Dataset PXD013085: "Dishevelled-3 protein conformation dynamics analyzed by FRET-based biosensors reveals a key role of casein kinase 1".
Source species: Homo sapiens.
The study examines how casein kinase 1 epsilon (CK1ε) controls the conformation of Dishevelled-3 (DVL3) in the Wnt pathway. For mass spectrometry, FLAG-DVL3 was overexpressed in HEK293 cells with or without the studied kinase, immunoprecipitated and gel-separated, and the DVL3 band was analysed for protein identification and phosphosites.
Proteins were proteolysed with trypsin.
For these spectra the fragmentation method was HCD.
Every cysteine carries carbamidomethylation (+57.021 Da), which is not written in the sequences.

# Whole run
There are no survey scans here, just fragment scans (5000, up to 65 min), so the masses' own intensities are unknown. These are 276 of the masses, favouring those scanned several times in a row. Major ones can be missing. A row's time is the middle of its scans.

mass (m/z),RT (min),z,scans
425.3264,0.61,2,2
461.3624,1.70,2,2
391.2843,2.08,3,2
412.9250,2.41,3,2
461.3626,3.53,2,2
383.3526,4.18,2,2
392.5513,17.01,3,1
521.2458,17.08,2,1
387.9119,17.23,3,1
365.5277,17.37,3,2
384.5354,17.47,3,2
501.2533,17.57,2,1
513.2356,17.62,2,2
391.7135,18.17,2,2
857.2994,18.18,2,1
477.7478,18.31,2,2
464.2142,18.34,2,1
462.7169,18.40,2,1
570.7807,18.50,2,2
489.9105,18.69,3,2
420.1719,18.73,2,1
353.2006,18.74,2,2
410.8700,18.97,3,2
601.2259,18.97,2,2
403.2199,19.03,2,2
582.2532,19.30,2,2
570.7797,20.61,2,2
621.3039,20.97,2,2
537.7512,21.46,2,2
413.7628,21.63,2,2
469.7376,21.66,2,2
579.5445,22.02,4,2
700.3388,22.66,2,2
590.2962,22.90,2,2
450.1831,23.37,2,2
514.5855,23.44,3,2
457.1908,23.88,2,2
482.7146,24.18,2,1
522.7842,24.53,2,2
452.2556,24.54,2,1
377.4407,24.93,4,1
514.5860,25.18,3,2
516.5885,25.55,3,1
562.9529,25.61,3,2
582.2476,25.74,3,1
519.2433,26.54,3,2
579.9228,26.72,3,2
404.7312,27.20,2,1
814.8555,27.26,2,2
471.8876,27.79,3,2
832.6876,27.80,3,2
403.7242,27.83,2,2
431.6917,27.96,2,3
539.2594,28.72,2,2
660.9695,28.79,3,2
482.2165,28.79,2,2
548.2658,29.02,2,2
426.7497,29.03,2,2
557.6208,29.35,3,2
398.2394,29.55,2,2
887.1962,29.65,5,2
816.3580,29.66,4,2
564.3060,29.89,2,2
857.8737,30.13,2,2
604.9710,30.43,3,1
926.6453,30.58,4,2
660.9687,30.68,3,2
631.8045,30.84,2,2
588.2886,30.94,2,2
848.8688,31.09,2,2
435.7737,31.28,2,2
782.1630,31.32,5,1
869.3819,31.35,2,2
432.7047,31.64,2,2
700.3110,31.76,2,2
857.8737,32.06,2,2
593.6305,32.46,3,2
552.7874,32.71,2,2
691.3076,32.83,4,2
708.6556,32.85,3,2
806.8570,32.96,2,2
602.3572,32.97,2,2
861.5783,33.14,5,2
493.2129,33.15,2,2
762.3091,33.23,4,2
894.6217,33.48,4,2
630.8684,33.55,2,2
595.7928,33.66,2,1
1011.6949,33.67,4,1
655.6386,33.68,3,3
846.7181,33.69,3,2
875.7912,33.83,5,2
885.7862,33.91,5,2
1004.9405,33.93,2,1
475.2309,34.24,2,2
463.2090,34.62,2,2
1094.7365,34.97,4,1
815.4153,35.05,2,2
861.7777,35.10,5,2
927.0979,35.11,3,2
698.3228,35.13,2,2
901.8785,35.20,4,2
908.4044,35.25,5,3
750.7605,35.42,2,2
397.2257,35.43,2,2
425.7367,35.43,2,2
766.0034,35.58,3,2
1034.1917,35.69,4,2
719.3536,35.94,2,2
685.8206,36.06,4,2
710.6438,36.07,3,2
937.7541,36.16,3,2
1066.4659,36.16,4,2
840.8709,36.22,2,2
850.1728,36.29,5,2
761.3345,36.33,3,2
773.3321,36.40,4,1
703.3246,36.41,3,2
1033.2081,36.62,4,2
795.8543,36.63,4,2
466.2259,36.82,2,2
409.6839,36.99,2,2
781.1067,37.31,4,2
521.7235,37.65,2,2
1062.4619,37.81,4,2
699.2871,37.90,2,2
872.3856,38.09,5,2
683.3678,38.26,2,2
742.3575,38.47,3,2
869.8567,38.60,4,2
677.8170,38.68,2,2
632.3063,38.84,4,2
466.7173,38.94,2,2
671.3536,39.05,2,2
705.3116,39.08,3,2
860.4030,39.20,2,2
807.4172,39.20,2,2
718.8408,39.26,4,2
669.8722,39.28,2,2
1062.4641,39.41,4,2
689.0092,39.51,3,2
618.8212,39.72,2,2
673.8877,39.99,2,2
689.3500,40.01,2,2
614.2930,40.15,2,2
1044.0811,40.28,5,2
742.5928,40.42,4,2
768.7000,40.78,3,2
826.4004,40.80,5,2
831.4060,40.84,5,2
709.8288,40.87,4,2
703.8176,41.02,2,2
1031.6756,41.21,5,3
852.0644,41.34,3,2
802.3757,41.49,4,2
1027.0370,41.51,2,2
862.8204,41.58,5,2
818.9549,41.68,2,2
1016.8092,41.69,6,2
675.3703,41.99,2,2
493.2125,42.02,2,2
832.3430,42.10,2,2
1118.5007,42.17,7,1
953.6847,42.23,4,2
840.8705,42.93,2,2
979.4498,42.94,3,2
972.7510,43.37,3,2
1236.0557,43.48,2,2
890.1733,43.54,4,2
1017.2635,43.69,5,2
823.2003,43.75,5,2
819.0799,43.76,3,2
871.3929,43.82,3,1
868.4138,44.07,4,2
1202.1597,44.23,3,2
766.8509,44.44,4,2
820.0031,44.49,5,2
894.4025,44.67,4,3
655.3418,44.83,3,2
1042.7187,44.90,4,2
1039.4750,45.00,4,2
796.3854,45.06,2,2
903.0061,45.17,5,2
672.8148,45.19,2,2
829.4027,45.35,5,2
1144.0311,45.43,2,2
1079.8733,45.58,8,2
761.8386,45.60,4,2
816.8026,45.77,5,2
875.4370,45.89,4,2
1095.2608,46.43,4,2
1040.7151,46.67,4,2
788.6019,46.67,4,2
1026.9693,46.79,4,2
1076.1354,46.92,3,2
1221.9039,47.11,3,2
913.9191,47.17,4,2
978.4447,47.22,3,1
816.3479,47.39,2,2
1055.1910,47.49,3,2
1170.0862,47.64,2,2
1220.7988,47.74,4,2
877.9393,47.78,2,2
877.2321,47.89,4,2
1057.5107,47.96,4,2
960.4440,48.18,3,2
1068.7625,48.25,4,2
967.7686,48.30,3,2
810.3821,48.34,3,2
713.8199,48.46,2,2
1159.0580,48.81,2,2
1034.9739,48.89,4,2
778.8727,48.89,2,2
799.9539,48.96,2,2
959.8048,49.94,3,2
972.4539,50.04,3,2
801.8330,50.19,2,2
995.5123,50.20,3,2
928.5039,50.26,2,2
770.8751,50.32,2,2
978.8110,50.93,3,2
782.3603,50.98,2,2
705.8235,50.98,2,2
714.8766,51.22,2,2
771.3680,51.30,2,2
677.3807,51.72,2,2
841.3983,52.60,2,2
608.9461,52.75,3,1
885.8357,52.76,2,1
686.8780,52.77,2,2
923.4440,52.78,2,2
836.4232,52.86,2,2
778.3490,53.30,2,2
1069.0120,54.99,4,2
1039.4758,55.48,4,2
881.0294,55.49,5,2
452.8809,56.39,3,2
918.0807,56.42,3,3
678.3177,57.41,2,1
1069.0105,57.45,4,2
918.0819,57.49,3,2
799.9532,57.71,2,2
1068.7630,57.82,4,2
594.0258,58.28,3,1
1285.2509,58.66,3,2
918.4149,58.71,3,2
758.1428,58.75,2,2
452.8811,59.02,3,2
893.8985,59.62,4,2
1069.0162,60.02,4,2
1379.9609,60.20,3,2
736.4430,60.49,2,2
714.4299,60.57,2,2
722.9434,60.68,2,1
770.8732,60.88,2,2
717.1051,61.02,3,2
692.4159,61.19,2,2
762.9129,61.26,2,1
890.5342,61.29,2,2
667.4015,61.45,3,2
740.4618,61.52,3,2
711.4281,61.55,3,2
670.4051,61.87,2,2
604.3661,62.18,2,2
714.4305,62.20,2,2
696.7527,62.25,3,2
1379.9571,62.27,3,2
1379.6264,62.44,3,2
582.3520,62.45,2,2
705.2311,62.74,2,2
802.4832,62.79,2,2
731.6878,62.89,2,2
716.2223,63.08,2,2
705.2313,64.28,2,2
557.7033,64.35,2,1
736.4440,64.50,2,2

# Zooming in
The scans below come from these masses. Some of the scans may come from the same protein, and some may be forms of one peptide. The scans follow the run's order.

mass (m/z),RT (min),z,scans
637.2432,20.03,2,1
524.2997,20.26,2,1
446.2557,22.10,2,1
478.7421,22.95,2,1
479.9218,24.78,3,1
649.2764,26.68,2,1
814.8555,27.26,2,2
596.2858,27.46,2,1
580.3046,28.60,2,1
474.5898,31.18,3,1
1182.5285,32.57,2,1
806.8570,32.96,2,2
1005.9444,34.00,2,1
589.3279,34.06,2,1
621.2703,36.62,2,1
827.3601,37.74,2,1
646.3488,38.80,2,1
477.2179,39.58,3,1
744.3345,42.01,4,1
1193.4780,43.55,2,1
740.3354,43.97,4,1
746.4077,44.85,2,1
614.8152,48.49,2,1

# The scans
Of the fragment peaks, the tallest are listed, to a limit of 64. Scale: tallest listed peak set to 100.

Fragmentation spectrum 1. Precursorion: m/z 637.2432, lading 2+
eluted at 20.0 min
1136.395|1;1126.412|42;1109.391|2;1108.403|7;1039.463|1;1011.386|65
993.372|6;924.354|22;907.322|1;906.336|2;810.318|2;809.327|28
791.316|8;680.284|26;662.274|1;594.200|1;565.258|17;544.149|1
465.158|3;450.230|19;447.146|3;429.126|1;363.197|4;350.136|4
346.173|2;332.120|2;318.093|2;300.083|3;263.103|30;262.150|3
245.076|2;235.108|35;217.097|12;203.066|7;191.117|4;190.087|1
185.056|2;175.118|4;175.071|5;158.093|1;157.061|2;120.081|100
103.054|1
Leading candidate: FDSDEDDSTSR (99%)
Ions assigned:
120.081,imm. F
158.093,y(1)-NH3
175.071,internal DS-CO
175.118,y(1)
185.056,internal DS-H2O
203.066,internal DS
235.108,a(2)
245.076,internal DE
262.150,y(2)
263.103,b(2)
300.083,internal DSD-H2O
318.093,internal DSD
332.120,b(3)-H2O
346.173,y(3)-NH3
350.136,b(3)
363.197,y(3)
447.146,b(4)-H2O
450.230,y(4)
465.158,b(4)
565.258,y(5)
594.200,b(5)
662.274,y(6)-H2O
680.284,y(6)
791.316,y(7)-H2O
809.327,y(7)
906.336,y(8)-H2O
907.322,y(8)-NH3
924.354,y(8)
993.372,y(9)-H2O
1011.386,y(9)
1108.403,y(10)-H2O
1109.391,y(10)-NH3
1126.412,y(10)

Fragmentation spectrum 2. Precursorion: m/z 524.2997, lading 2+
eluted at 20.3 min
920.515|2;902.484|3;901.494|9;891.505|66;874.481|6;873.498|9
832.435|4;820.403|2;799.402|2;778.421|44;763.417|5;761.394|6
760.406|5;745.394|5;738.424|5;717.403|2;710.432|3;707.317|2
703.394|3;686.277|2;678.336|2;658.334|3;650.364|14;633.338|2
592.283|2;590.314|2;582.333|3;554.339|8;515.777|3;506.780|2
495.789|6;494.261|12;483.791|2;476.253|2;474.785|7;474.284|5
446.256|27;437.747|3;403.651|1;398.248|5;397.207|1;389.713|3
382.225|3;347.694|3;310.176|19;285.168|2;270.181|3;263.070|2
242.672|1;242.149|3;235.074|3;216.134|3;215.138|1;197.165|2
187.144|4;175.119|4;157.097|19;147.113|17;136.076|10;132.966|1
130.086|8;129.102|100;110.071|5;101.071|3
Leading candidate: GVLQRPSYK (99%)
Ions assigned:
101.071,imm. Q
129.102,a(2)
130.086,y(1)-NH3
136.076,imm. Y
147.113,y(1)
157.097,b(2)
242.149,internal LQ
270.181,b(3)
285.168,internal QR
310.176,y(2)
389.713,y(6)^2+
397.207,y(3)
398.248,internal LQR
437.747,y(7)-NH3^2+
446.256,y(7)^2+
476.253,y(4)-H2O
494.261,y(4)
495.789,y(8)^2+
554.339,b(5)
633.338,y(5)-NH3
650.364,y(5)
710.432,a(7)
738.424,b(7)
760.406,y(6)-H2O
761.394,y(6)-NH3
778.421,y(6)
873.498,y(7)-H2O
874.481,y(7)-NH3
891.505,y(7)
901.494,b(8)

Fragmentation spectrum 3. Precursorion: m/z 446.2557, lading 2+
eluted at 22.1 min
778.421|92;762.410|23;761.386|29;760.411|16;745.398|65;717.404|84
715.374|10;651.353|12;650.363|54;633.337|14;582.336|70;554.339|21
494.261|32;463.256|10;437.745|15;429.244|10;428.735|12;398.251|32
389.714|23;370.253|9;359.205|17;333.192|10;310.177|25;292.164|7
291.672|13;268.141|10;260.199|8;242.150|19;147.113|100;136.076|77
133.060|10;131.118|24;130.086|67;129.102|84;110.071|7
Relative to scan 2, the neutral mass is about 156.09 Da lighter. The peaks in common include that scan's y(1), y(2), y(4), y(5), y(6) and y(6)^2+. Shifted by that mass: that scan's b(5) to 398.251 (b(3) here), b(7) to 582.336 (b(5) here), b(8) to 745.398 (b(6) here).
Leading candidate: LQRPSYK (98%)
Ions assigned:
129.102,y(1)-H2O
130.086,y(1)-NH3
136.076,imm. Y
147.113,y(1)
242.150,b(2)
291.672,b(5)^2+
292.164,y(2)-H2O
310.177,y(2)
370.253,a(3)
389.714,y(6)^2+
398.251,b(3)
437.745,parent-NH3^2+
494.261,y(4)
554.339,a(5)
582.336,b(5)
633.337,y(5)-NH3
650.363,y(5)
717.404,a(6)
745.398,b(6)
760.411,y(6)-H2O
778.421,y(6)

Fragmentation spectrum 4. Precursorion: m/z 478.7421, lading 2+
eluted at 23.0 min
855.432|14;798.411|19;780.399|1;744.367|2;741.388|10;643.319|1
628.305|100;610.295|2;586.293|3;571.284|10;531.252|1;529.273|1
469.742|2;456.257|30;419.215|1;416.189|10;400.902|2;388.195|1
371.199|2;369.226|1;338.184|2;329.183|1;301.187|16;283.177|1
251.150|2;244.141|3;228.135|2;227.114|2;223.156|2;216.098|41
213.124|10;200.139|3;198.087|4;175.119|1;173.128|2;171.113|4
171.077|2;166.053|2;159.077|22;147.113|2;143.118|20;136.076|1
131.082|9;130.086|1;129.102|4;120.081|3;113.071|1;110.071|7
Leading candidate: TGGIGDSRPP (99%)
Ions assigned:
131.082,a(2)
143.118,internal GI-CO
159.077,b(2)
171.113,internal GI
198.087,b(3)-H2O
213.124,y(2)
216.098,b(3)
228.135,internal GGI
244.141,internal SR
301.187,a(4)
329.183,b(4)
369.226,y(3)
371.199,y(7)^2+
416.189,internal GDSR
419.215,y(9)-H2O^2+
456.257,y(4)
469.742,parent-H2O^2+
571.284,y(5)
610.295,y(6)-H2O
628.305,y(6)
741.388,y(7)
744.367,b(8)
780.399,y(8)-H2O
798.411,y(8)
855.432,y(9)

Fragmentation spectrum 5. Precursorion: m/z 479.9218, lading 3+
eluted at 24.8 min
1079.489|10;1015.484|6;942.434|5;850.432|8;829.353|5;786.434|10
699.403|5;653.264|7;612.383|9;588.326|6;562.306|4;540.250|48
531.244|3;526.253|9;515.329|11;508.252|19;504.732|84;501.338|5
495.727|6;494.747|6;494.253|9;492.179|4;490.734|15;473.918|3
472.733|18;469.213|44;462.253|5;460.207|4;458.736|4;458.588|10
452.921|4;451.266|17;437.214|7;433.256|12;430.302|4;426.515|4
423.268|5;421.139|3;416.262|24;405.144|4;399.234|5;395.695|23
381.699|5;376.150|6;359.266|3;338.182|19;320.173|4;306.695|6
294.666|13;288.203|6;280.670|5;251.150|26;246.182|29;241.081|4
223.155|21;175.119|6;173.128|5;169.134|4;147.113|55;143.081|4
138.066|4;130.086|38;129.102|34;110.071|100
Leading candidate: HLSIHSDM[Oxidation]AAIVK (99%)
Ions assigned:
110.071,imm. H
129.102,y(1)-H2O
130.086,y(1)-NH3
143.081,internal AA
147.113,y(1)
223.155,a(2)
246.182,y(2)
251.150,b(2)
294.666,b(5)^2+
320.173,b(3)-H2O
338.182,b(3)
359.266,y(3)
395.695,b(7)^2+
405.144,internal DM[Oxidation]AA
421.139,internal SDM[Oxidation]A
430.302,y(4)
433.256,b(4)-H2O
451.266,b(4)
458.588,parent-CH4SO^3+
460.207,b(8)-H2O^2+
462.253,y(9)-CH4SO^2+
469.213,b(8)^2+
473.918,parent-H2O^3+
494.253,y(9)^2+
495.727,b(9)-H2O^2+
501.338,y(5)
504.732,b(9)^2+
531.244,b(10)-H2O^2+
540.250,b(10)^2+
588.326,b(5)
699.403,y(7)-CH4SO
786.434,y(8)-CH4SO
850.432,y(8)
1079.489,b(10)

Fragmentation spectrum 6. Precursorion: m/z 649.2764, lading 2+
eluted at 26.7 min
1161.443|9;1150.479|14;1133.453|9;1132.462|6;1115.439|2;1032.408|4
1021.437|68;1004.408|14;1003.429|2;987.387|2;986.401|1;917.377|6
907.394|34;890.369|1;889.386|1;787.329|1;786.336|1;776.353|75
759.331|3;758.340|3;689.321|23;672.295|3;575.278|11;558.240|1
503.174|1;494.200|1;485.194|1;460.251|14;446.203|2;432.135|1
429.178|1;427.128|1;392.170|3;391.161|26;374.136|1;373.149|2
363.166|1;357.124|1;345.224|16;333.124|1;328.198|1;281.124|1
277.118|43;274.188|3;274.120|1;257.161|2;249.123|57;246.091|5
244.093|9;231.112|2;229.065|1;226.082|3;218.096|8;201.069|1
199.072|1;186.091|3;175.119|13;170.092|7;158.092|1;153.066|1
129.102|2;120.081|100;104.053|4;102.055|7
Leading candidate: FENMSNDDAVR (99%)
Ions assigned:
102.055,imm. E
104.053,imm. M
120.081,imm. F
158.092,y(1)-NH3
175.119,y(1)
218.096,internal NM-CO
226.082,internal EN-H2O
244.093,internal EN
246.091,internal NM
249.123,a(2)
257.161,y(2)-NH3
274.188,y(2)
277.118,b(2)
328.198,y(3)-NH3
333.124,internal NMS
345.224,y(3)
363.166,a(3)
373.149,b(3)-H2O
374.136,b(3)-NH3
391.161,b(3)
432.135,internal SNDD
460.251,y(4)
575.278,y(5)
672.295,y(6)-NH3
689.321,y(6)
758.340,y(7)-H2O
759.331,y(7)-NH3
776.353,y(7)
889.386,y(8)-H2O
890.369,y(8)-NH3
907.394,y(8)
1003.429,y(9)-H2O
1004.408,y(9)-NH3
1021.437,y(9)
1132.462,y(10)-H2O
1133.453,y(10)-NH3
1150.479,y(10)

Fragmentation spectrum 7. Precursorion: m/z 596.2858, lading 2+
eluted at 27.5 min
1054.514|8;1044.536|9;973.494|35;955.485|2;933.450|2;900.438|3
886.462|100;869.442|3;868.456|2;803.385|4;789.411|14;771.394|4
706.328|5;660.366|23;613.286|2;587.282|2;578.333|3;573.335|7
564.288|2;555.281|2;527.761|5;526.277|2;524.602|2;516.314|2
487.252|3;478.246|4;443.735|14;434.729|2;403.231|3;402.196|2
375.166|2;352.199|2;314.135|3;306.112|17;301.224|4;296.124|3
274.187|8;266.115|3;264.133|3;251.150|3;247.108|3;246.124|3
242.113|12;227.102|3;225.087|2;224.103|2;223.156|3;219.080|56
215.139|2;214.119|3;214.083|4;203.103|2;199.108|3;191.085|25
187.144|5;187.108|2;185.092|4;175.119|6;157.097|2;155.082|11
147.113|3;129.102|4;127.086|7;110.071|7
Leading candidate: M[Oxidation]ASPESGLEVR (99%)
Ions assigned:
155.082,b(2)-CH4SO
157.097,internal SP-CO
175.119,y(1)
185.092,internal SP
191.085,a(2)
199.108,internal PE-CO
219.080,b(2)
227.102,internal PE
242.113,b(3)-CH4SO
274.187,y(2)
296.124,internal SPE-H2O
306.112,b(3)
314.135,internal SPE
403.231,y(3)
434.729,y(8)-H2O^2+
443.735,y(8)^2+
478.246,y(9)-H2O^2+
487.252,y(9)^2+
516.314,y(4)
564.288,parent-CH4SO^2+
573.335,y(5)
587.282,parent-H2O^2+
613.286,internal PESGLE
660.366,y(6)
771.394,y(7)-H2O
789.411,y(7)
868.456,y(8)-H2O
869.442,y(8)-NH3
886.462,y(8)
955.485,y(9)-H2O
973.494,y(9)
1044.536,y(10)

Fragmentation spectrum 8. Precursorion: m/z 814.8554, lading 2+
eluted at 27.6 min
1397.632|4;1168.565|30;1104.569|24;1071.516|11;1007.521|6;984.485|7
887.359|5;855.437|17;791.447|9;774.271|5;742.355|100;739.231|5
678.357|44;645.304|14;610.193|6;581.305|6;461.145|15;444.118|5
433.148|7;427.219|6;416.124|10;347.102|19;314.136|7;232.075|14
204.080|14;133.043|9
Leading candidate: CADNPSELPPPM[Oxidation]ER (98%)
Ions assigned:
133.043,a(1)
204.080,a(2)
232.075,b(2)
314.136,internal PSE
347.102,b(3)
427.219,internal PSEL
433.148,a(4)
444.118,b(4)-NH3
461.145,b(4)
581.305,y(5)-CH4SO
645.304,y(5)
678.357,y(6)-CH4SO
742.355,y(6)
774.271,b(7)
855.437,y(7)
887.359,b(8)
984.485,y(8)
1007.521,y(9)-CH4SO
1071.516,y(9)
1104.569,y(10)-CH4SO
1168.565,y(10)
1397.632,y(12)

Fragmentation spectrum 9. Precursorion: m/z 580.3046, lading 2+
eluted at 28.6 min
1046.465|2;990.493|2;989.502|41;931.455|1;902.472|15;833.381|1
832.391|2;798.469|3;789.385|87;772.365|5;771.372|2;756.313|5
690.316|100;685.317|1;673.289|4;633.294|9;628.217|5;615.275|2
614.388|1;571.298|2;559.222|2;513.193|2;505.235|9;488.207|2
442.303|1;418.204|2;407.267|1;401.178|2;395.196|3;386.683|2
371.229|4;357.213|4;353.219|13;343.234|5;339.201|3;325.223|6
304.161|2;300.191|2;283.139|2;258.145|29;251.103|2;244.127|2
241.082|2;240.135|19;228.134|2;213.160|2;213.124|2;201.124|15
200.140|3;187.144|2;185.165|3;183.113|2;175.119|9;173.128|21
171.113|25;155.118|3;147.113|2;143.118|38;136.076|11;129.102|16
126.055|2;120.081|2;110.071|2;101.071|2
Leading candidate: GISIVGQSNER (99%)
Ions assigned:
101.071,imm. Q
143.118,a(2)
171.113,b(2)
173.128,internal IS-CO
175.119,y(1)
183.113,internal IS-H2O
185.165,internal IV-CO
201.124,internal IS
213.160,internal IV
240.135,b(3)-H2O
258.145,b(3)
300.191,internal SIV
304.161,y(2)
343.234,a(4)
353.219,b(4)-H2O
357.213,internal SIVG
371.229,b(4)
386.683,y(7)-NH3^2+
395.196,y(7)^2+
401.178,y(3)-NH3
418.204,y(3)
488.207,y(4)-NH3
505.235,y(4)
571.298,parent-H2O^2+
633.294,y(5)
673.289,y(6)-NH3
690.316,y(6)
771.372,y(7)-H2O
772.365,y(7)-NH3
789.385,y(7)
902.472,y(8)
989.502,y(9)

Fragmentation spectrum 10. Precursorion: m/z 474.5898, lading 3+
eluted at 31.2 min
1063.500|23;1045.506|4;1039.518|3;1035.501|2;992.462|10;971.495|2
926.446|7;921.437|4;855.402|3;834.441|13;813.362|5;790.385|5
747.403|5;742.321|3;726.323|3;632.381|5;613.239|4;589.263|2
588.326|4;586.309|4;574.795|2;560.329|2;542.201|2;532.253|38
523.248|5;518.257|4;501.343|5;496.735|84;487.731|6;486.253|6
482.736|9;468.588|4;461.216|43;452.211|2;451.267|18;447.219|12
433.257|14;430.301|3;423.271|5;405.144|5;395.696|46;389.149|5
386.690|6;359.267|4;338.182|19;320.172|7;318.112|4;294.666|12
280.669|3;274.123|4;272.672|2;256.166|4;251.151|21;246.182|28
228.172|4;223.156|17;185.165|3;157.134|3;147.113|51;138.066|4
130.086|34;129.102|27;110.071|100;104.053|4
Compared with scan 5, the neutral mass is about 16.00 Da lighter. The peaks in common include scan 5's b(5), b(5)^2+, b(7)^2+, y(1), y(2), y(3), y(4) and y(5). Moved by the same mass, divided by the ion's charge: scan 5's b(8)^2+ to 461.216, b(9)^2+ to 496.735, b(10) to 1063.500, b(10)^2+ to 532.253, y(8) to 834.441.
Leading candidate: HLSIHSDMAAIVK (99%)
Ions assigned:
104.053,imm. M
110.071,imm. H
129.102,y(1)-H2O
130.086,y(1)-NH3
147.113,y(1)
223.156,a(2)
228.172,y(2)-H2O
246.182,y(2)
251.151,b(2)
256.166,internal AAI
274.123,internal MAA
294.666,b(5)^2+
318.112,internal DMA
320.172,b(3)-H2O
338.182,b(3)
359.267,y(3)
386.690,b(7)-H2O^2+
389.149,internal DMAA
395.696,b(7)^2+
405.144,internal SDMA
423.271,a(4)
430.301,y(4)
433.257,b(4)-H2O
451.267,b(4)
452.211,b(8)-H2O^2+
461.216,b(8)^2+
468.588,parent-H2O^3+
486.253,y(9)^2+
487.731,b(9)-H2O^2+
496.735,b(9)^2+
501.343,y(5)
523.248,b(10)-H2O^2+
532.253,b(10)^2+
560.329,a(5)
586.309,y(11)^2+
588.326,b(5)
632.381,y(6)
747.403,y(7)
790.385,b(7)
834.441,y(8)
971.495,y(9)
992.462,b(9)
1035.501,a(10)
1063.500,b(10)

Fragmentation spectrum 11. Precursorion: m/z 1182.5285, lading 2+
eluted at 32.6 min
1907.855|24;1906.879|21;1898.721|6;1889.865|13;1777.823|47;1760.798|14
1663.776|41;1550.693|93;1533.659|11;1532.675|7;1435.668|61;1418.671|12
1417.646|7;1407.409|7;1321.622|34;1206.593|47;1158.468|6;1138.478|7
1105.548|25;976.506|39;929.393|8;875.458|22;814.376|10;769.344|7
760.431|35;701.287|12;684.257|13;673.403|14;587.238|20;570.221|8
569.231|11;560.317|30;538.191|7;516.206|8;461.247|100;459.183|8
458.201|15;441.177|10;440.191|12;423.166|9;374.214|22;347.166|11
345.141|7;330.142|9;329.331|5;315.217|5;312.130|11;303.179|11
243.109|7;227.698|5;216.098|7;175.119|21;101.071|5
Leading candidate: AGGGSQENLDNDTETDSLVSAQR (99%)
Ions assigned:
101.071,a(2)
175.119,y(1)
216.098,internal SQ
243.109,b(4)
303.179,y(2)
312.130,b(5)-H2O
330.142,b(5)
345.141,internal SQE
374.214,y(3)
440.191,b(6)-H2O
441.177,b(6)-NH3
458.201,b(6)
459.183,internal SQEN
461.247,y(4)
560.317,y(5)
569.231,b(7)-H2O
570.221,b(7)-NH3
587.238,b(7)
673.403,y(6)
684.257,b(8)-NH3
701.287,b(8)
760.431,y(7)
814.376,b(9)
875.458,y(8)
929.393,b(10)
976.506,y(9)
1105.548,y(10)
1158.468,b(12)
1206.593,y(11)
1321.622,y(12)
1417.646,y(13)-H2O
1435.668,y(13)
1532.675,y(14)-H2O
1533.659,y(14)-NH3
1550.693,y(14)
1663.776,y(15)
1760.798,y(16)-NH3
1777.823,y(16)
1906.879,y(17)

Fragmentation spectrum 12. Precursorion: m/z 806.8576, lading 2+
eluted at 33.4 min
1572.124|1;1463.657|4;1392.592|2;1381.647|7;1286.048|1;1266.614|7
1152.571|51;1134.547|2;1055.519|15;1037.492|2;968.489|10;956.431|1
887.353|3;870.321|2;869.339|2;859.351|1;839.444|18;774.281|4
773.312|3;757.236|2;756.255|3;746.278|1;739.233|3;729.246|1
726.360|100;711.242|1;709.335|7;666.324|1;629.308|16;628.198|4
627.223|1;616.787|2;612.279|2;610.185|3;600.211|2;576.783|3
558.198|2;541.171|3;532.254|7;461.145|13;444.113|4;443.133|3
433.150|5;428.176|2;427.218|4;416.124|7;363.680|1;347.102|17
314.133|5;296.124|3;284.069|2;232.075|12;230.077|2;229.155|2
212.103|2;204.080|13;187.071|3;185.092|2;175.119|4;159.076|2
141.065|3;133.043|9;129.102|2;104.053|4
Relative to scan 8, the neutral mass is about 16.00 Da lighter. Shared peaks include that scan's b(2), b(3), b(4) and b(8). Moved by the same mass: that scan's y(5) to 629.308, y(6) to 726.360, y(7) to 839.444, y(8) to 968.489, y(9) to 1055.519.
Leading candidate: CADNPSELPPPMER (99%)
Ions assigned:
104.053,imm. M
133.043,a(1)
159.076,internal AD-CO
175.119,y(1)
185.092,internal PS
187.071,internal AD
204.080,a(2)
212.103,internal NP
230.077,internal DN
232.075,b(2)
296.124,internal PSE-H2O
314.133,internal PSE
347.102,b(3)
427.218,internal PSEL
428.176,internal NPSE
433.150,a(4)
443.133,b(4)-H2O
444.113,b(4)-NH3
461.145,b(4)
532.254,y(4)
541.171,b(5)-NH3
558.198,b(5)
612.279,y(5)-NH3
627.223,b(6)-H2O
628.198,b(6)-NH3
629.308,y(5)
709.335,y(6)-NH3
726.360,y(6)
756.255,b(7)-H2O
839.444,y(7)
869.339,b(8)-H2O
887.353,b(8)
968.489,y(8)
1055.519,y(9)
1152.571,y(10)
1266.614,y(11)
1381.647,y(12)

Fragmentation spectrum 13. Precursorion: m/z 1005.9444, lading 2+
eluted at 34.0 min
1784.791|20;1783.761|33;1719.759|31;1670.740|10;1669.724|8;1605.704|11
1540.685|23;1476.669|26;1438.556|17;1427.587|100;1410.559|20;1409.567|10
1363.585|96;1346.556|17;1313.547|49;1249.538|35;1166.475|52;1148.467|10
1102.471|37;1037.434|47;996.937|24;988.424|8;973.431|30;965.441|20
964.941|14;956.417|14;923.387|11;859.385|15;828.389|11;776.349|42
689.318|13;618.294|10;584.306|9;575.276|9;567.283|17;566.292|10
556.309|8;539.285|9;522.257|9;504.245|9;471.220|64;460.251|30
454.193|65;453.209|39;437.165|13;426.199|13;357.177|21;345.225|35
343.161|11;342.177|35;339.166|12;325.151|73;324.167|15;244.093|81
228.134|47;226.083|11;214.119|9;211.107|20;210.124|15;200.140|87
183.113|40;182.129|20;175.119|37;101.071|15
Compared with scan 6, the neutral mass is about 713.34 Da heavier. Recurring here: that scan's y(1), y(3), y(4), y(5), y(6) and y(7).
Leading candidate: QVNEINFENM[Oxidation]SNDDAVR (99%)
Ions assigned:
101.071,a(1)
175.119,y(1)
200.140,a(2)
210.124,b(2)-H2O
211.107,b(2)-NH3
214.119,internal VN
226.083,internal NE-H2O
228.134,b(2)
244.093,internal NE
324.167,b(3)-H2O
325.151,b(3)-NH3
339.166,internal NEI-H2O
342.177,b(3)
343.161,internal VNE
345.225,y(3)
357.177,internal NEI
453.209,b(4)-H2O
454.193,b(4)-NH3
460.251,y(4)
471.220,b(4)
504.245,internal EINF
556.309,a(5)
566.292,b(5)-H2O
567.283,b(5)-NH3
575.276,y(5)
584.306,b(5)
689.318,y(6)
776.349,y(7)
828.389,b(7)-NH3
859.385,y(8)-CH4SO
923.387,y(8)
973.431,y(9)-CH4SO
996.937,parent-H2O^2+
1037.434,y(9)
1102.471,y(10)-CH4SO
1148.467,y(10)-H2O
1166.475,y(10)
1249.538,y(11)-CH4SO
1313.547,y(11)
1363.585,y(12)-CH4SO
1409.567,y(12)-H2O
1410.559,y(12)-NH3
1427.587,y(12)
1476.669,y(13)-CH4SO
1540.685,y(13)
1669.724,y(14)
1670.740,y(14) 13C
1719.759,y(15)-CH4SO
1783.761,y(15)

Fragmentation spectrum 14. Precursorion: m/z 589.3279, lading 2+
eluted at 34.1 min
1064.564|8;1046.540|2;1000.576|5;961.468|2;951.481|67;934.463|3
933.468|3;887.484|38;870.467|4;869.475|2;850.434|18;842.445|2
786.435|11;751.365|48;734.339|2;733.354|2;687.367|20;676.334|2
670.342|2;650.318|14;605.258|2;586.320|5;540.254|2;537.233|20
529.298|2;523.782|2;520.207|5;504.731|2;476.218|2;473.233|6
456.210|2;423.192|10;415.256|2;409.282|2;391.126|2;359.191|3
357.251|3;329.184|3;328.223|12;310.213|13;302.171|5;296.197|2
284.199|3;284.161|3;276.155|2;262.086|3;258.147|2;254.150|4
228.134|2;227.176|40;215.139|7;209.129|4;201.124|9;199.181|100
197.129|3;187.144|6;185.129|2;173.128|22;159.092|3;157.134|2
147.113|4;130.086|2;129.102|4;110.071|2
Leading candidate: IITVTLNM[Oxidation]EK (99%)
Ions assigned:
129.102,y(1)-H2O
130.086,y(1)-NH3
147.113,y(1)
173.128,internal TV-CO
187.144,internal IT-CO
197.129,internal IT-H2O
199.181,a(2)
201.124,internal TV
215.139,internal IT
227.176,b(2)
228.134,internal LN
258.147,y(2)-H2O
262.086,internal NM[Oxidation]
276.155,y(2)
284.161,internal TVT-H2O
302.171,internal TVT
310.213,b(3)-H2O
328.223,b(3)
329.184,internal TLN
359.191,y(3)-CH4SO
391.126,internal NM[Oxidation]E
409.282,b(4)-H2O
415.256,internal ITVT
423.192,y(3)
473.233,y(4)-CH4SO
476.218,internal TLNM[Oxidation]
520.207,y(4)-NH3
523.782,y(9)-H2O^2+
537.233,y(4)
586.320,y(5)-CH4SO
650.318,y(5)
687.367,y(6)-CH4SO
733.354,y(6)-H2O
734.339,y(6)-NH3
751.365,y(6)
786.435,y(7)-CH4SO
850.434,y(7)
887.484,y(8)-CH4SO
933.468,y(8)-H2O
934.463,y(8)-NH3
951.481,y(8)
1064.564,y(9)

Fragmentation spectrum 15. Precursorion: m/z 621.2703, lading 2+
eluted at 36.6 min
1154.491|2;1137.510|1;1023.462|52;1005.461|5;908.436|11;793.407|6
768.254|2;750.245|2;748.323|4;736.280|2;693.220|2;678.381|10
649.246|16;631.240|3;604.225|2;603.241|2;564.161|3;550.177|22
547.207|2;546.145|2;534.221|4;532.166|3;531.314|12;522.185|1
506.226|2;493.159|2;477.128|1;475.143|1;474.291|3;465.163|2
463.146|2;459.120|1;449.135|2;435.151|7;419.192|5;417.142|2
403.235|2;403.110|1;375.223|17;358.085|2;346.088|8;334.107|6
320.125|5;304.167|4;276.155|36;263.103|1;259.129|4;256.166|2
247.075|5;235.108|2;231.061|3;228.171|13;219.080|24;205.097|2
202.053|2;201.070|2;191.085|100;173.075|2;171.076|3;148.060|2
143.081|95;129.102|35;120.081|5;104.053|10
Leading candidate: SMDDDFGVVKE (99%)
Ions assigned:
104.053,imm. M
120.081,imm. F
148.060,y(1)
191.085,a(2)
201.070,b(2)-H2O
205.097,internal FG
219.080,b(2)
228.171,internal VK
231.061,internal DD
235.108,internal DF-CO
247.075,internal MD
256.166,internal GVV
259.129,y(2)-NH3
263.103,internal DF
276.155,y(2)
304.167,internal FGV
320.125,internal DFG
334.107,b(3)
346.088,internal DDD
375.223,y(3)
403.235,internal FGVV
419.192,internal DFGV
435.151,internal DDFG
449.135,b(4)
474.291,y(4)
477.128,internal MDDD
493.159,internal DDDF
531.314,y(5)
546.145,b(5)-H2O
564.161,b(5)
678.381,y(6)
693.220,b(6)-H2O
750.245,b(7)-H2O
768.254,b(7)
793.407,y(7)
908.436,y(8)
1005.461,y(9)-H2O
1023.462,y(9)
1154.491,y(10)

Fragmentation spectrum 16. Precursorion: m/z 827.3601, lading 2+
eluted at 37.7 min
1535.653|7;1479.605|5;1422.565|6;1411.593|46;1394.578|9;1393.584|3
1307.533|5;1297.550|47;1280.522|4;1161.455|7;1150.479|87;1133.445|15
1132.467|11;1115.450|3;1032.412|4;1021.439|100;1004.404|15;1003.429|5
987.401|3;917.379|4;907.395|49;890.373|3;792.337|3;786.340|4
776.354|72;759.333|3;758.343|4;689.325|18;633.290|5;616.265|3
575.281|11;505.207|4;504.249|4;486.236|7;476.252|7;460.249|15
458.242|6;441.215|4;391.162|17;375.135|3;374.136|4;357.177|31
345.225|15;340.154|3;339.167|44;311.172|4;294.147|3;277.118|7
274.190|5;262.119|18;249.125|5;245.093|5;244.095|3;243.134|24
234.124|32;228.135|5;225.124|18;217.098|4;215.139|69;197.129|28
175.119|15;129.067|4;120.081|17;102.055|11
Against scan 6, this peptide measures about 356.17 Da heavier. Shared peaks include scan 6's y(3), y(4), y(5), y(6), y(7), y(8), y(9) and y(10). Shifted by that mass: scan 6's b(2) to 633.290 (b(5) here).
Leading candidate: EINFENMSNDDAVR (99%)
Ions assigned:
102.055,a(1)
120.081,imm. F
175.119,y(1)
215.139,a(2)
225.124,b(2)-H2O
228.135,internal IN
234.124,internal NF-CO
243.134,b(2)
244.095,internal EN
249.125,internal FE-CO
262.119,internal NF
274.190,y(2)
277.118,internal FE
339.167,b(3)-H2O
340.154,b(3)-NH3
345.225,y(3)
357.177,b(3)
375.135,internal ENM
391.162,internal NFE
460.249,y(4)
476.252,a(4)
486.236,b(4)-H2O
504.249,b(4)
505.207,internal NFEN
575.281,y(5)
616.265,b(5)-NH3
633.290,b(5)
689.325,y(6)
758.343,y(7)-H2O
759.333,y(7)-NH3
776.354,y(7)
890.373,y(8)-NH3
907.395,y(8)
1003.429,y(9)-H2O
1004.404,y(9)-NH3
1021.439,y(9)
1132.467,y(10)-H2O
1133.445,y(10)-NH3
1150.479,y(10)
1280.522,y(11)-NH3
1297.550,y(11)
1393.584,y(12)-H2O
1394.578,y(12)-NH3
1411.593,y(12)
1479.605,b(13)

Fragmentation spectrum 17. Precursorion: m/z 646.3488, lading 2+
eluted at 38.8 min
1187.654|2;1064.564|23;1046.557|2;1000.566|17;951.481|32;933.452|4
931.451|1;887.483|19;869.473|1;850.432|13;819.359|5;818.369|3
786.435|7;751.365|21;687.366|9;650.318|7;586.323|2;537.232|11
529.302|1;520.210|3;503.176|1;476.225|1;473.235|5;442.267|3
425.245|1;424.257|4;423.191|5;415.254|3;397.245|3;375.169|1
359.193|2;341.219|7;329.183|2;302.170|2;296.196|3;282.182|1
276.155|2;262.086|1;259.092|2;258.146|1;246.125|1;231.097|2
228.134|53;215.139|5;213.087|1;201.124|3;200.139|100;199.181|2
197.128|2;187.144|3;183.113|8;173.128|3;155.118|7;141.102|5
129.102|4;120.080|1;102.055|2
Relative to scan 14, this peptide measures about 114.04 Da heavier. Recurring here: scan 14's y(2), y(3), y(4), y(5), y(6), y(7), y(8) and y(9). Shifted by that mass: that scan's b(2) to 341.219 (b(3) here), b(3) to 442.267 (b(4) here).
Leading candidate: NIITVTLNM[Oxidation]EK (99%)
Ions assigned:
102.055,imm. E
129.102,y(1)-H2O
173.128,internal TV-CO
183.113,internal TV-H2O
187.144,internal IT-CO
197.128,internal IT-H2O
200.139,a(2)
201.124,internal TV
215.139,internal IT
228.134,b(2)
258.146,y(2)-H2O
262.086,internal NM[Oxidation]
276.155,y(2)
302.170,internal TVT
329.183,internal TLN
341.219,b(3)
359.193,y(3)-CH4SO
375.169,internal LNM[Oxidation]
415.254,internal ITVT
423.191,y(3)
424.257,b(4)-H2O
442.267,b(4)
473.235,y(4)-CH4SO
520.210,y(4)-NH3
537.232,y(4)
586.323,y(5)-CH4SO
650.318,y(5)
687.366,y(6)-CH4SO
751.365,y(6)
786.435,y(7)-CH4SO
850.432,y(7)
887.483,y(8)-CH4SO
951.481,y(8)
1000.566,y(9)-CH4SO
1046.557,y(9)-H2O
1064.564,y(9)

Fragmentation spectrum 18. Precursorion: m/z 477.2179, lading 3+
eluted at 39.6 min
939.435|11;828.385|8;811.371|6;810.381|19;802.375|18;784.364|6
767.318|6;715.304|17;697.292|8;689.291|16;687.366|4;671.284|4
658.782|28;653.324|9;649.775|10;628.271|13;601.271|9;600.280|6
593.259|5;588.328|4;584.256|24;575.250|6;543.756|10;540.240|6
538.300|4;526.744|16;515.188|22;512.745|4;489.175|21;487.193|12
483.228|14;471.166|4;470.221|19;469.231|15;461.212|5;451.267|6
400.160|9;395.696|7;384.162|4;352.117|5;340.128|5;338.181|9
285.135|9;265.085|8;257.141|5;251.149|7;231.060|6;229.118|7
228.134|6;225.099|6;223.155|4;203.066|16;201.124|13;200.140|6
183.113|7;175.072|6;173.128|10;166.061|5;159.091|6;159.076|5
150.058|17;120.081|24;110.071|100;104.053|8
Leading candidate: LDDFHLSIHSDM (99%)
Ions assigned:
104.053,imm. M
110.071,imm. H
120.081,imm. F
150.058,y(1)
175.072,internal SD-CO
201.124,a(2)
203.066,internal SD
223.155,internal HL-CO
225.099,internal HS
229.118,b(2)
231.060,internal DD
251.149,internal HL
257.141,internal FH-CO
265.085,y(2)
285.135,internal FH
338.181,internal HLS
352.117,y(3)
400.160,internal DFH
451.267,internal HLSI
461.212,y(8)-H2O^2+
470.221,y(8)^2+
471.166,y(4)-H2O
489.175,y(4)
515.188,internal DDFH
543.756,y(9)^2+
600.280,a(5)
601.271,y(10)^2+
628.271,b(5)
649.775,y(11)-H2O^2+
658.782,y(11)^2+
671.284,y(6)-H2O
689.291,y(6)
784.364,y(7)-H2O
802.375,y(7)
810.381,b(7)-H2O
828.385,b(7)
939.435,y(8)

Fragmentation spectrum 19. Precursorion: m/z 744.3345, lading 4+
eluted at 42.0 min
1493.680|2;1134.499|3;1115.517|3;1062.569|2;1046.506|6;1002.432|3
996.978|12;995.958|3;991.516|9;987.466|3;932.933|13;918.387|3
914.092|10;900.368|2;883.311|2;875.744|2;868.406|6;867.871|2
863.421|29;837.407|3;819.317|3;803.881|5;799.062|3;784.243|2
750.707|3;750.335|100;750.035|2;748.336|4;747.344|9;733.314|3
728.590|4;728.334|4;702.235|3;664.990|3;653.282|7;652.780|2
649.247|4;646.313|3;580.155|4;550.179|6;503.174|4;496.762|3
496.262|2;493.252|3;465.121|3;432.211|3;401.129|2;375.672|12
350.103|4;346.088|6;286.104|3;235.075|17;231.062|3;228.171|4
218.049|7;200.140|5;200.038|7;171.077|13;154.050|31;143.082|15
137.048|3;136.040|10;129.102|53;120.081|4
Leading candidate: SM[Oxidation]DDDFGVVKEEISDDNAKLPCFNGR (99%)
Ions assigned:
120.081,imm. F
171.077,b(2)-CH4SO
200.140,internal AK
228.171,internal VK
231.062,internal DD
235.075,b(2)
286.104,b(3)-CH4SO
346.088,internal DDD
350.103,b(3)
375.672,y(6)^2+
401.129,b(4)-CH4SO
432.211,y(7)^2+
465.121,b(4)
493.252,y(4)
496.262,y(8)^2+
496.762,y(8)^2+ 13C
580.155,b(5)
646.313,y(11)^2+
653.282,y(5)
664.990,y(17)^3+
728.334,parent-CH4SO^4+
728.590,parent-CH4SO^4+ 13C
733.314,y(6)-NH3
747.344,y(13)^2+
750.035,y(20)^3+
750.335,y(6)
784.243,b(7)
799.062,y(21)^3+
803.881,y(14)^2+
819.317,b(8)-CH4SO
837.407,y(22)^3+
863.421,y(7)
868.406,y(15)^2+
875.744,y(23)^3+
883.311,b(8)
914.092,y(24)^3+
918.387,b(9)-CH4SO
932.933,y(16)^2+
991.516,y(8)
996.978,y(17)^2+
1046.506,y(18)^2+
1493.680,y(13)

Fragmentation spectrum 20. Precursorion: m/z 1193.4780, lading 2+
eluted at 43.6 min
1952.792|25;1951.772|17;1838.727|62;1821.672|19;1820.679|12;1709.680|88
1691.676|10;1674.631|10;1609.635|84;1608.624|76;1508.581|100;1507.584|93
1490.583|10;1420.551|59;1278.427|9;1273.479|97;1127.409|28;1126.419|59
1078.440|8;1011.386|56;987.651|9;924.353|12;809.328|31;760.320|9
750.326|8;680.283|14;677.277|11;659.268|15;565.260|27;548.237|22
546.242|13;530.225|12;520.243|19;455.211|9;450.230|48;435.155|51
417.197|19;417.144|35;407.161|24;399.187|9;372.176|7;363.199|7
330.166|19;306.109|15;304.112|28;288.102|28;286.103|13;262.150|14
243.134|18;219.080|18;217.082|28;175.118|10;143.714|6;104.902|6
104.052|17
Relative to scan 1, this peptide measures about 1112.47 Da heavier. Recurring here: scan 1's y(3), y(4), y(5), y(6), y(7), y(8), y(9) and y(10).
Leading candidate: MSSELETTSFFDSDEDDSTSR (99%)
Ions assigned:
104.052,imm. M
175.118,y(1)
217.082,internal SE
219.080,b(2)
243.134,internal EL
262.150,y(2)
286.103,internal SSE-H2O
288.102,b(3)-H2O
304.112,internal SSE
306.109,b(3)
330.166,internal SEL
363.199,y(3)
372.176,internal ELE
407.161,a(4)
417.144,b(4)-H2O
417.197,internal SSEL
435.155,b(4)
450.230,y(4)
520.243,a(5)
530.225,b(5)-H2O
548.237,b(5)
565.260,y(5)
659.268,b(6)-H2O
677.277,b(6)
680.283,y(6)
760.320,b(7)-H2O
809.328,y(7)
924.353,y(8)
1011.386,y(9)
1126.419,y(10)
1273.479,y(11)
1420.551,y(12)
1507.584,y(13)
1508.581,y(13) 13C
1608.624,y(14)
1609.635,y(14) 13C
1691.676,y(15)-H2O
1709.680,y(15)
1838.727,y(16)

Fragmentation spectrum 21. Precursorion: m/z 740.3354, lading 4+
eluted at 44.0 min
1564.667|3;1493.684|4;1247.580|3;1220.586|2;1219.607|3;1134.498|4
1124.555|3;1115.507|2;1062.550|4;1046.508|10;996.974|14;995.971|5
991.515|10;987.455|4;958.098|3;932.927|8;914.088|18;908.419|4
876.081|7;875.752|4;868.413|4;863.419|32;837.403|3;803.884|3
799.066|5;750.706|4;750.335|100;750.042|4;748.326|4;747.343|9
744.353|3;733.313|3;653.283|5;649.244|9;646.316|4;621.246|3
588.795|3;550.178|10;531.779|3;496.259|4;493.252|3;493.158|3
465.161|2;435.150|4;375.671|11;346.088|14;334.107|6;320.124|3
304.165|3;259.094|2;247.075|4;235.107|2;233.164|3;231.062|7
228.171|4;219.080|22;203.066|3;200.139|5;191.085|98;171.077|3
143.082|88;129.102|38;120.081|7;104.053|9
Relative to scan 19, this peptide measures about 16.00 Da lighter. The peaks in common include that scan's y(16)^2+, y(17)^2+, y(18)^2+, y(20)^3+, y(21)^3+, y(22)^3+, y(23)^3+ and y(24)^3+. Shifted by that mass: that scan's b(2) to 219.080, b(3) to 334.107.
Leading candidate: SMDDDFGVVKEEISDDNAKLPCFNGR (99%)
Ions assigned:
104.053,imm. M
120.081,imm. F
191.085,a(2)
200.139,internal AK
203.066,internal SD
219.080,b(2)
228.171,internal VK
231.062,internal DD
247.075,internal MD
259.094,internal EE
304.165,internal FGV
320.124,internal DFG
334.107,b(3)
346.088,internal DDD
375.671,y(6)^2+
435.150,internal DDFG
493.158,internal DDDF
493.252,y(4)
496.259,y(8)^2+
531.779,y(9)^2+
588.795,y(10)^2+
646.316,y(11)^2+
653.283,y(5)
733.313,y(6)-NH3
747.343,y(13)^2+
750.042,y(20)^3+
750.335,y(6)
799.066,y(21)^3+
803.884,y(14)^2+
837.403,y(22)^3+
863.419,y(7)
868.413,y(15)^2+
875.752,y(23)^3+
876.081,y(23)^3+ 13C
914.088,y(24)^3+
932.927,y(16)^2+
991.515,y(8)
996.974,y(17)^2+
1046.508,y(18)^2+
1062.550,y(9)
1124.555,y(20)^2+
1493.684,y(13)

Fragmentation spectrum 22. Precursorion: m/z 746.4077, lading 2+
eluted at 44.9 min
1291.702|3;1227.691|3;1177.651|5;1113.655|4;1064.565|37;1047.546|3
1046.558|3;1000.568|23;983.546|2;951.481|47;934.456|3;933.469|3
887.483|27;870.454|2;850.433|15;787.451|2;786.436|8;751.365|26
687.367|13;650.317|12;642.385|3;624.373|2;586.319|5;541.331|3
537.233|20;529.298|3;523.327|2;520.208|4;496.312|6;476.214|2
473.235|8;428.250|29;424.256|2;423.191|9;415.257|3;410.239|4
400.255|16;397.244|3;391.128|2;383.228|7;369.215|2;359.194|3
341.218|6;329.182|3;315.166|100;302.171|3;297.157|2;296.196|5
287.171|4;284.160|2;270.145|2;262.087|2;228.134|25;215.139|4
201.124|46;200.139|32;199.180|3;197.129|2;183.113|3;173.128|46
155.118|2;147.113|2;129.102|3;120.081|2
Relative to scan 17, the neutral mass is about 200.12 Da heavier. The peaks in common include scan 17's y(3), y(4), y(5), y(6), y(7), y(8) and y(9). Moved by the same mass: that scan's b(2) to 428.250 (b(4) here), b(3) to 541.331 (b(5) here), b(4) to 642.385 (b(6) here).
Leading candidate: SLNIITVTLNM[Oxidation]EK (99%)
Ions assigned:
129.102,y(1)-H2O
147.113,y(1)
173.128,a(2)
183.113,b(2)-H2O
197.129,internal IT-H2O
200.139,internal LN-CO
201.124,b(2)
215.139,internal IT
228.134,internal LN
262.087,internal NM[Oxidation]
284.160,internal TVT-H2O
287.171,a(3)
297.157,b(3)-H2O
302.171,internal TVT
315.166,b(3)
329.182,internal TLN
341.218,internal LNI
359.194,y(3)-CH4SO
391.128,internal NM[Oxidation]E
400.255,a(4)
410.239,b(4)-H2O
415.257,internal ITVT
423.191,y(3)
428.250,b(4)
473.235,y(4)-CH4SO
476.214,internal TLNM[Oxidation]
520.208,y(4)-NH3
523.327,b(5)-H2O
537.233,y(4)
541.331,b(5)
586.319,y(5)-CH4SO
624.373,b(6)-H2O
642.385,b(6)
650.317,y(5)
687.367,y(6)-CH4SO
751.365,y(6)
786.436,y(7)-CH4SO
850.433,y(7)
887.483,y(8)-CH4SO
933.469,y(8)-H2O
934.456,y(8)-NH3
951.481,y(8)
1000.568,y(9)-CH4SO
1046.558,y(9)-H2O
1047.546,y(9)-NH3
1064.565,y(9)
1113.655,y(10)-CH4SO
1177.651,y(10)
1227.691,y(11)-CH4SO
1291.702,y(11)

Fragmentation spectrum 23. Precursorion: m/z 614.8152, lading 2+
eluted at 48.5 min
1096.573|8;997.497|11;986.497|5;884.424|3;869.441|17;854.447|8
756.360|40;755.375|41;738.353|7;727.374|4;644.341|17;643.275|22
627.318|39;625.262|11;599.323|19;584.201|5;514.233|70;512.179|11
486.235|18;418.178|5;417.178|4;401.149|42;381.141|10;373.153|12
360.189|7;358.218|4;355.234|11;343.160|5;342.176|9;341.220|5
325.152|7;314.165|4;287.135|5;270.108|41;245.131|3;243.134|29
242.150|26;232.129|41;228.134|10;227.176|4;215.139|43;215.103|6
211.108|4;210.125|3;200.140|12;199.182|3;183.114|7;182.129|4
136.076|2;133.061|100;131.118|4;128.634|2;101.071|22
Leading candidate: IEPGDMLLQVN (99%)
Ions assigned:
101.071,imm. Q
133.061,y(1)
199.182,internal LL-CO
200.140,internal QV-CO
215.103,y(2)-NH3
215.139,a(2)
227.176,internal LL
228.134,internal QV
232.129,y(2)
242.150,internal LQ
243.134,b(2)
245.131,internal ML
270.108,internal PGD
341.220,internal LQV
342.176,y(3)-H2O
343.160,y(3)-NH3
355.234,internal LLQ
358.218,internal MLL
360.189,y(3)
401.149,internal PGDM
417.178,internal GDML
514.233,internal PGDML
625.262,b(6)-H2O
627.318,internal PGDMLL
643.275,b(6)
738.353,b(7)-H2O
756.360,b(7)
869.441,b(8)
986.497,y(9)
997.497,b(9)
1096.573,b(10)

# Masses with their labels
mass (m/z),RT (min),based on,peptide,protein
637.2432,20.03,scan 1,FDSDEDDSTSR,DVL3
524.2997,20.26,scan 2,GVLQRPSYK,DVL3
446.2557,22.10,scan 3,LQRPSYK,DVL3
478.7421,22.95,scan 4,TGGIGDSRPP,DVL3 (or a close relative)
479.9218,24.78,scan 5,HLSIHSDM[Oxidation]AAIVK,DVL3
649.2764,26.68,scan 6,FENMSNDDAVR,DVL3 (or a close relative)
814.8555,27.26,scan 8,CADNPSELPPPM[Oxidation]ER,DVL3
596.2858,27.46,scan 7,M[Oxidation]ASPESGLEVR,DVL3
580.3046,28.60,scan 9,GISIVGQSNER,DVL3 (or a close relative)
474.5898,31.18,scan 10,HLSIHSDMAAIVK,DVL3
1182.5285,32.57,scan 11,AGGGSQENLDNDTETDSLVSAQR,DVL3
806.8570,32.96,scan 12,CADNPSELPPPMER,DVL3
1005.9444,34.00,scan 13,QVNEINFENM[Oxidation]SNDDAVR,DVL3
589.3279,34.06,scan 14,IITVTLNM[Oxidation]EK,DVL3 (or a close relative)
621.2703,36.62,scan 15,SMDDDFGVVKE,DVL3
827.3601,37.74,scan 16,EINFENMSNDDAVR,DVL3
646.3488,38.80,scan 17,NIITVTLNM[Oxidation]EK,DVL3 (or a close relative)
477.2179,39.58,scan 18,LDDFHLSIHSDM,DVL3
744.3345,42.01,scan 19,SM[Oxidation]DDDFGVVKEEISDDNAKLPCFNGR,DVL3
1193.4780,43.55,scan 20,MSSELETTSFFDSDEDDSTSR,DVL3
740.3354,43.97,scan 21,SMDDDFGVVKEEISDDNAKLPCFNGR,DVL3
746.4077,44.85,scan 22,SLNIITVTLNM[Oxidation]EK,DVL3 (or a close relative)
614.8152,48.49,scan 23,IEPGDMLLQVN,DVL3 (or a close relative)

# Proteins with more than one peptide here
- Scans 1, 2, 3, 4, 5, 6, 7, 8, 9, 10, 11, 12, 13, 14, 15, 16, 17, 18, 19, 20, 21, 22 and 23: 20 peptides of Segment polarity protein dishevelled homolog DVL-3 (DVL3, Q92997). These scans cover residues 35-43, 48-73, 92-115, 121-143, 180-200, 244-256, 261-271, 293-317, 401-417 and 419-429 of its 716 residues. 7 of the peptides could also come from a close relative.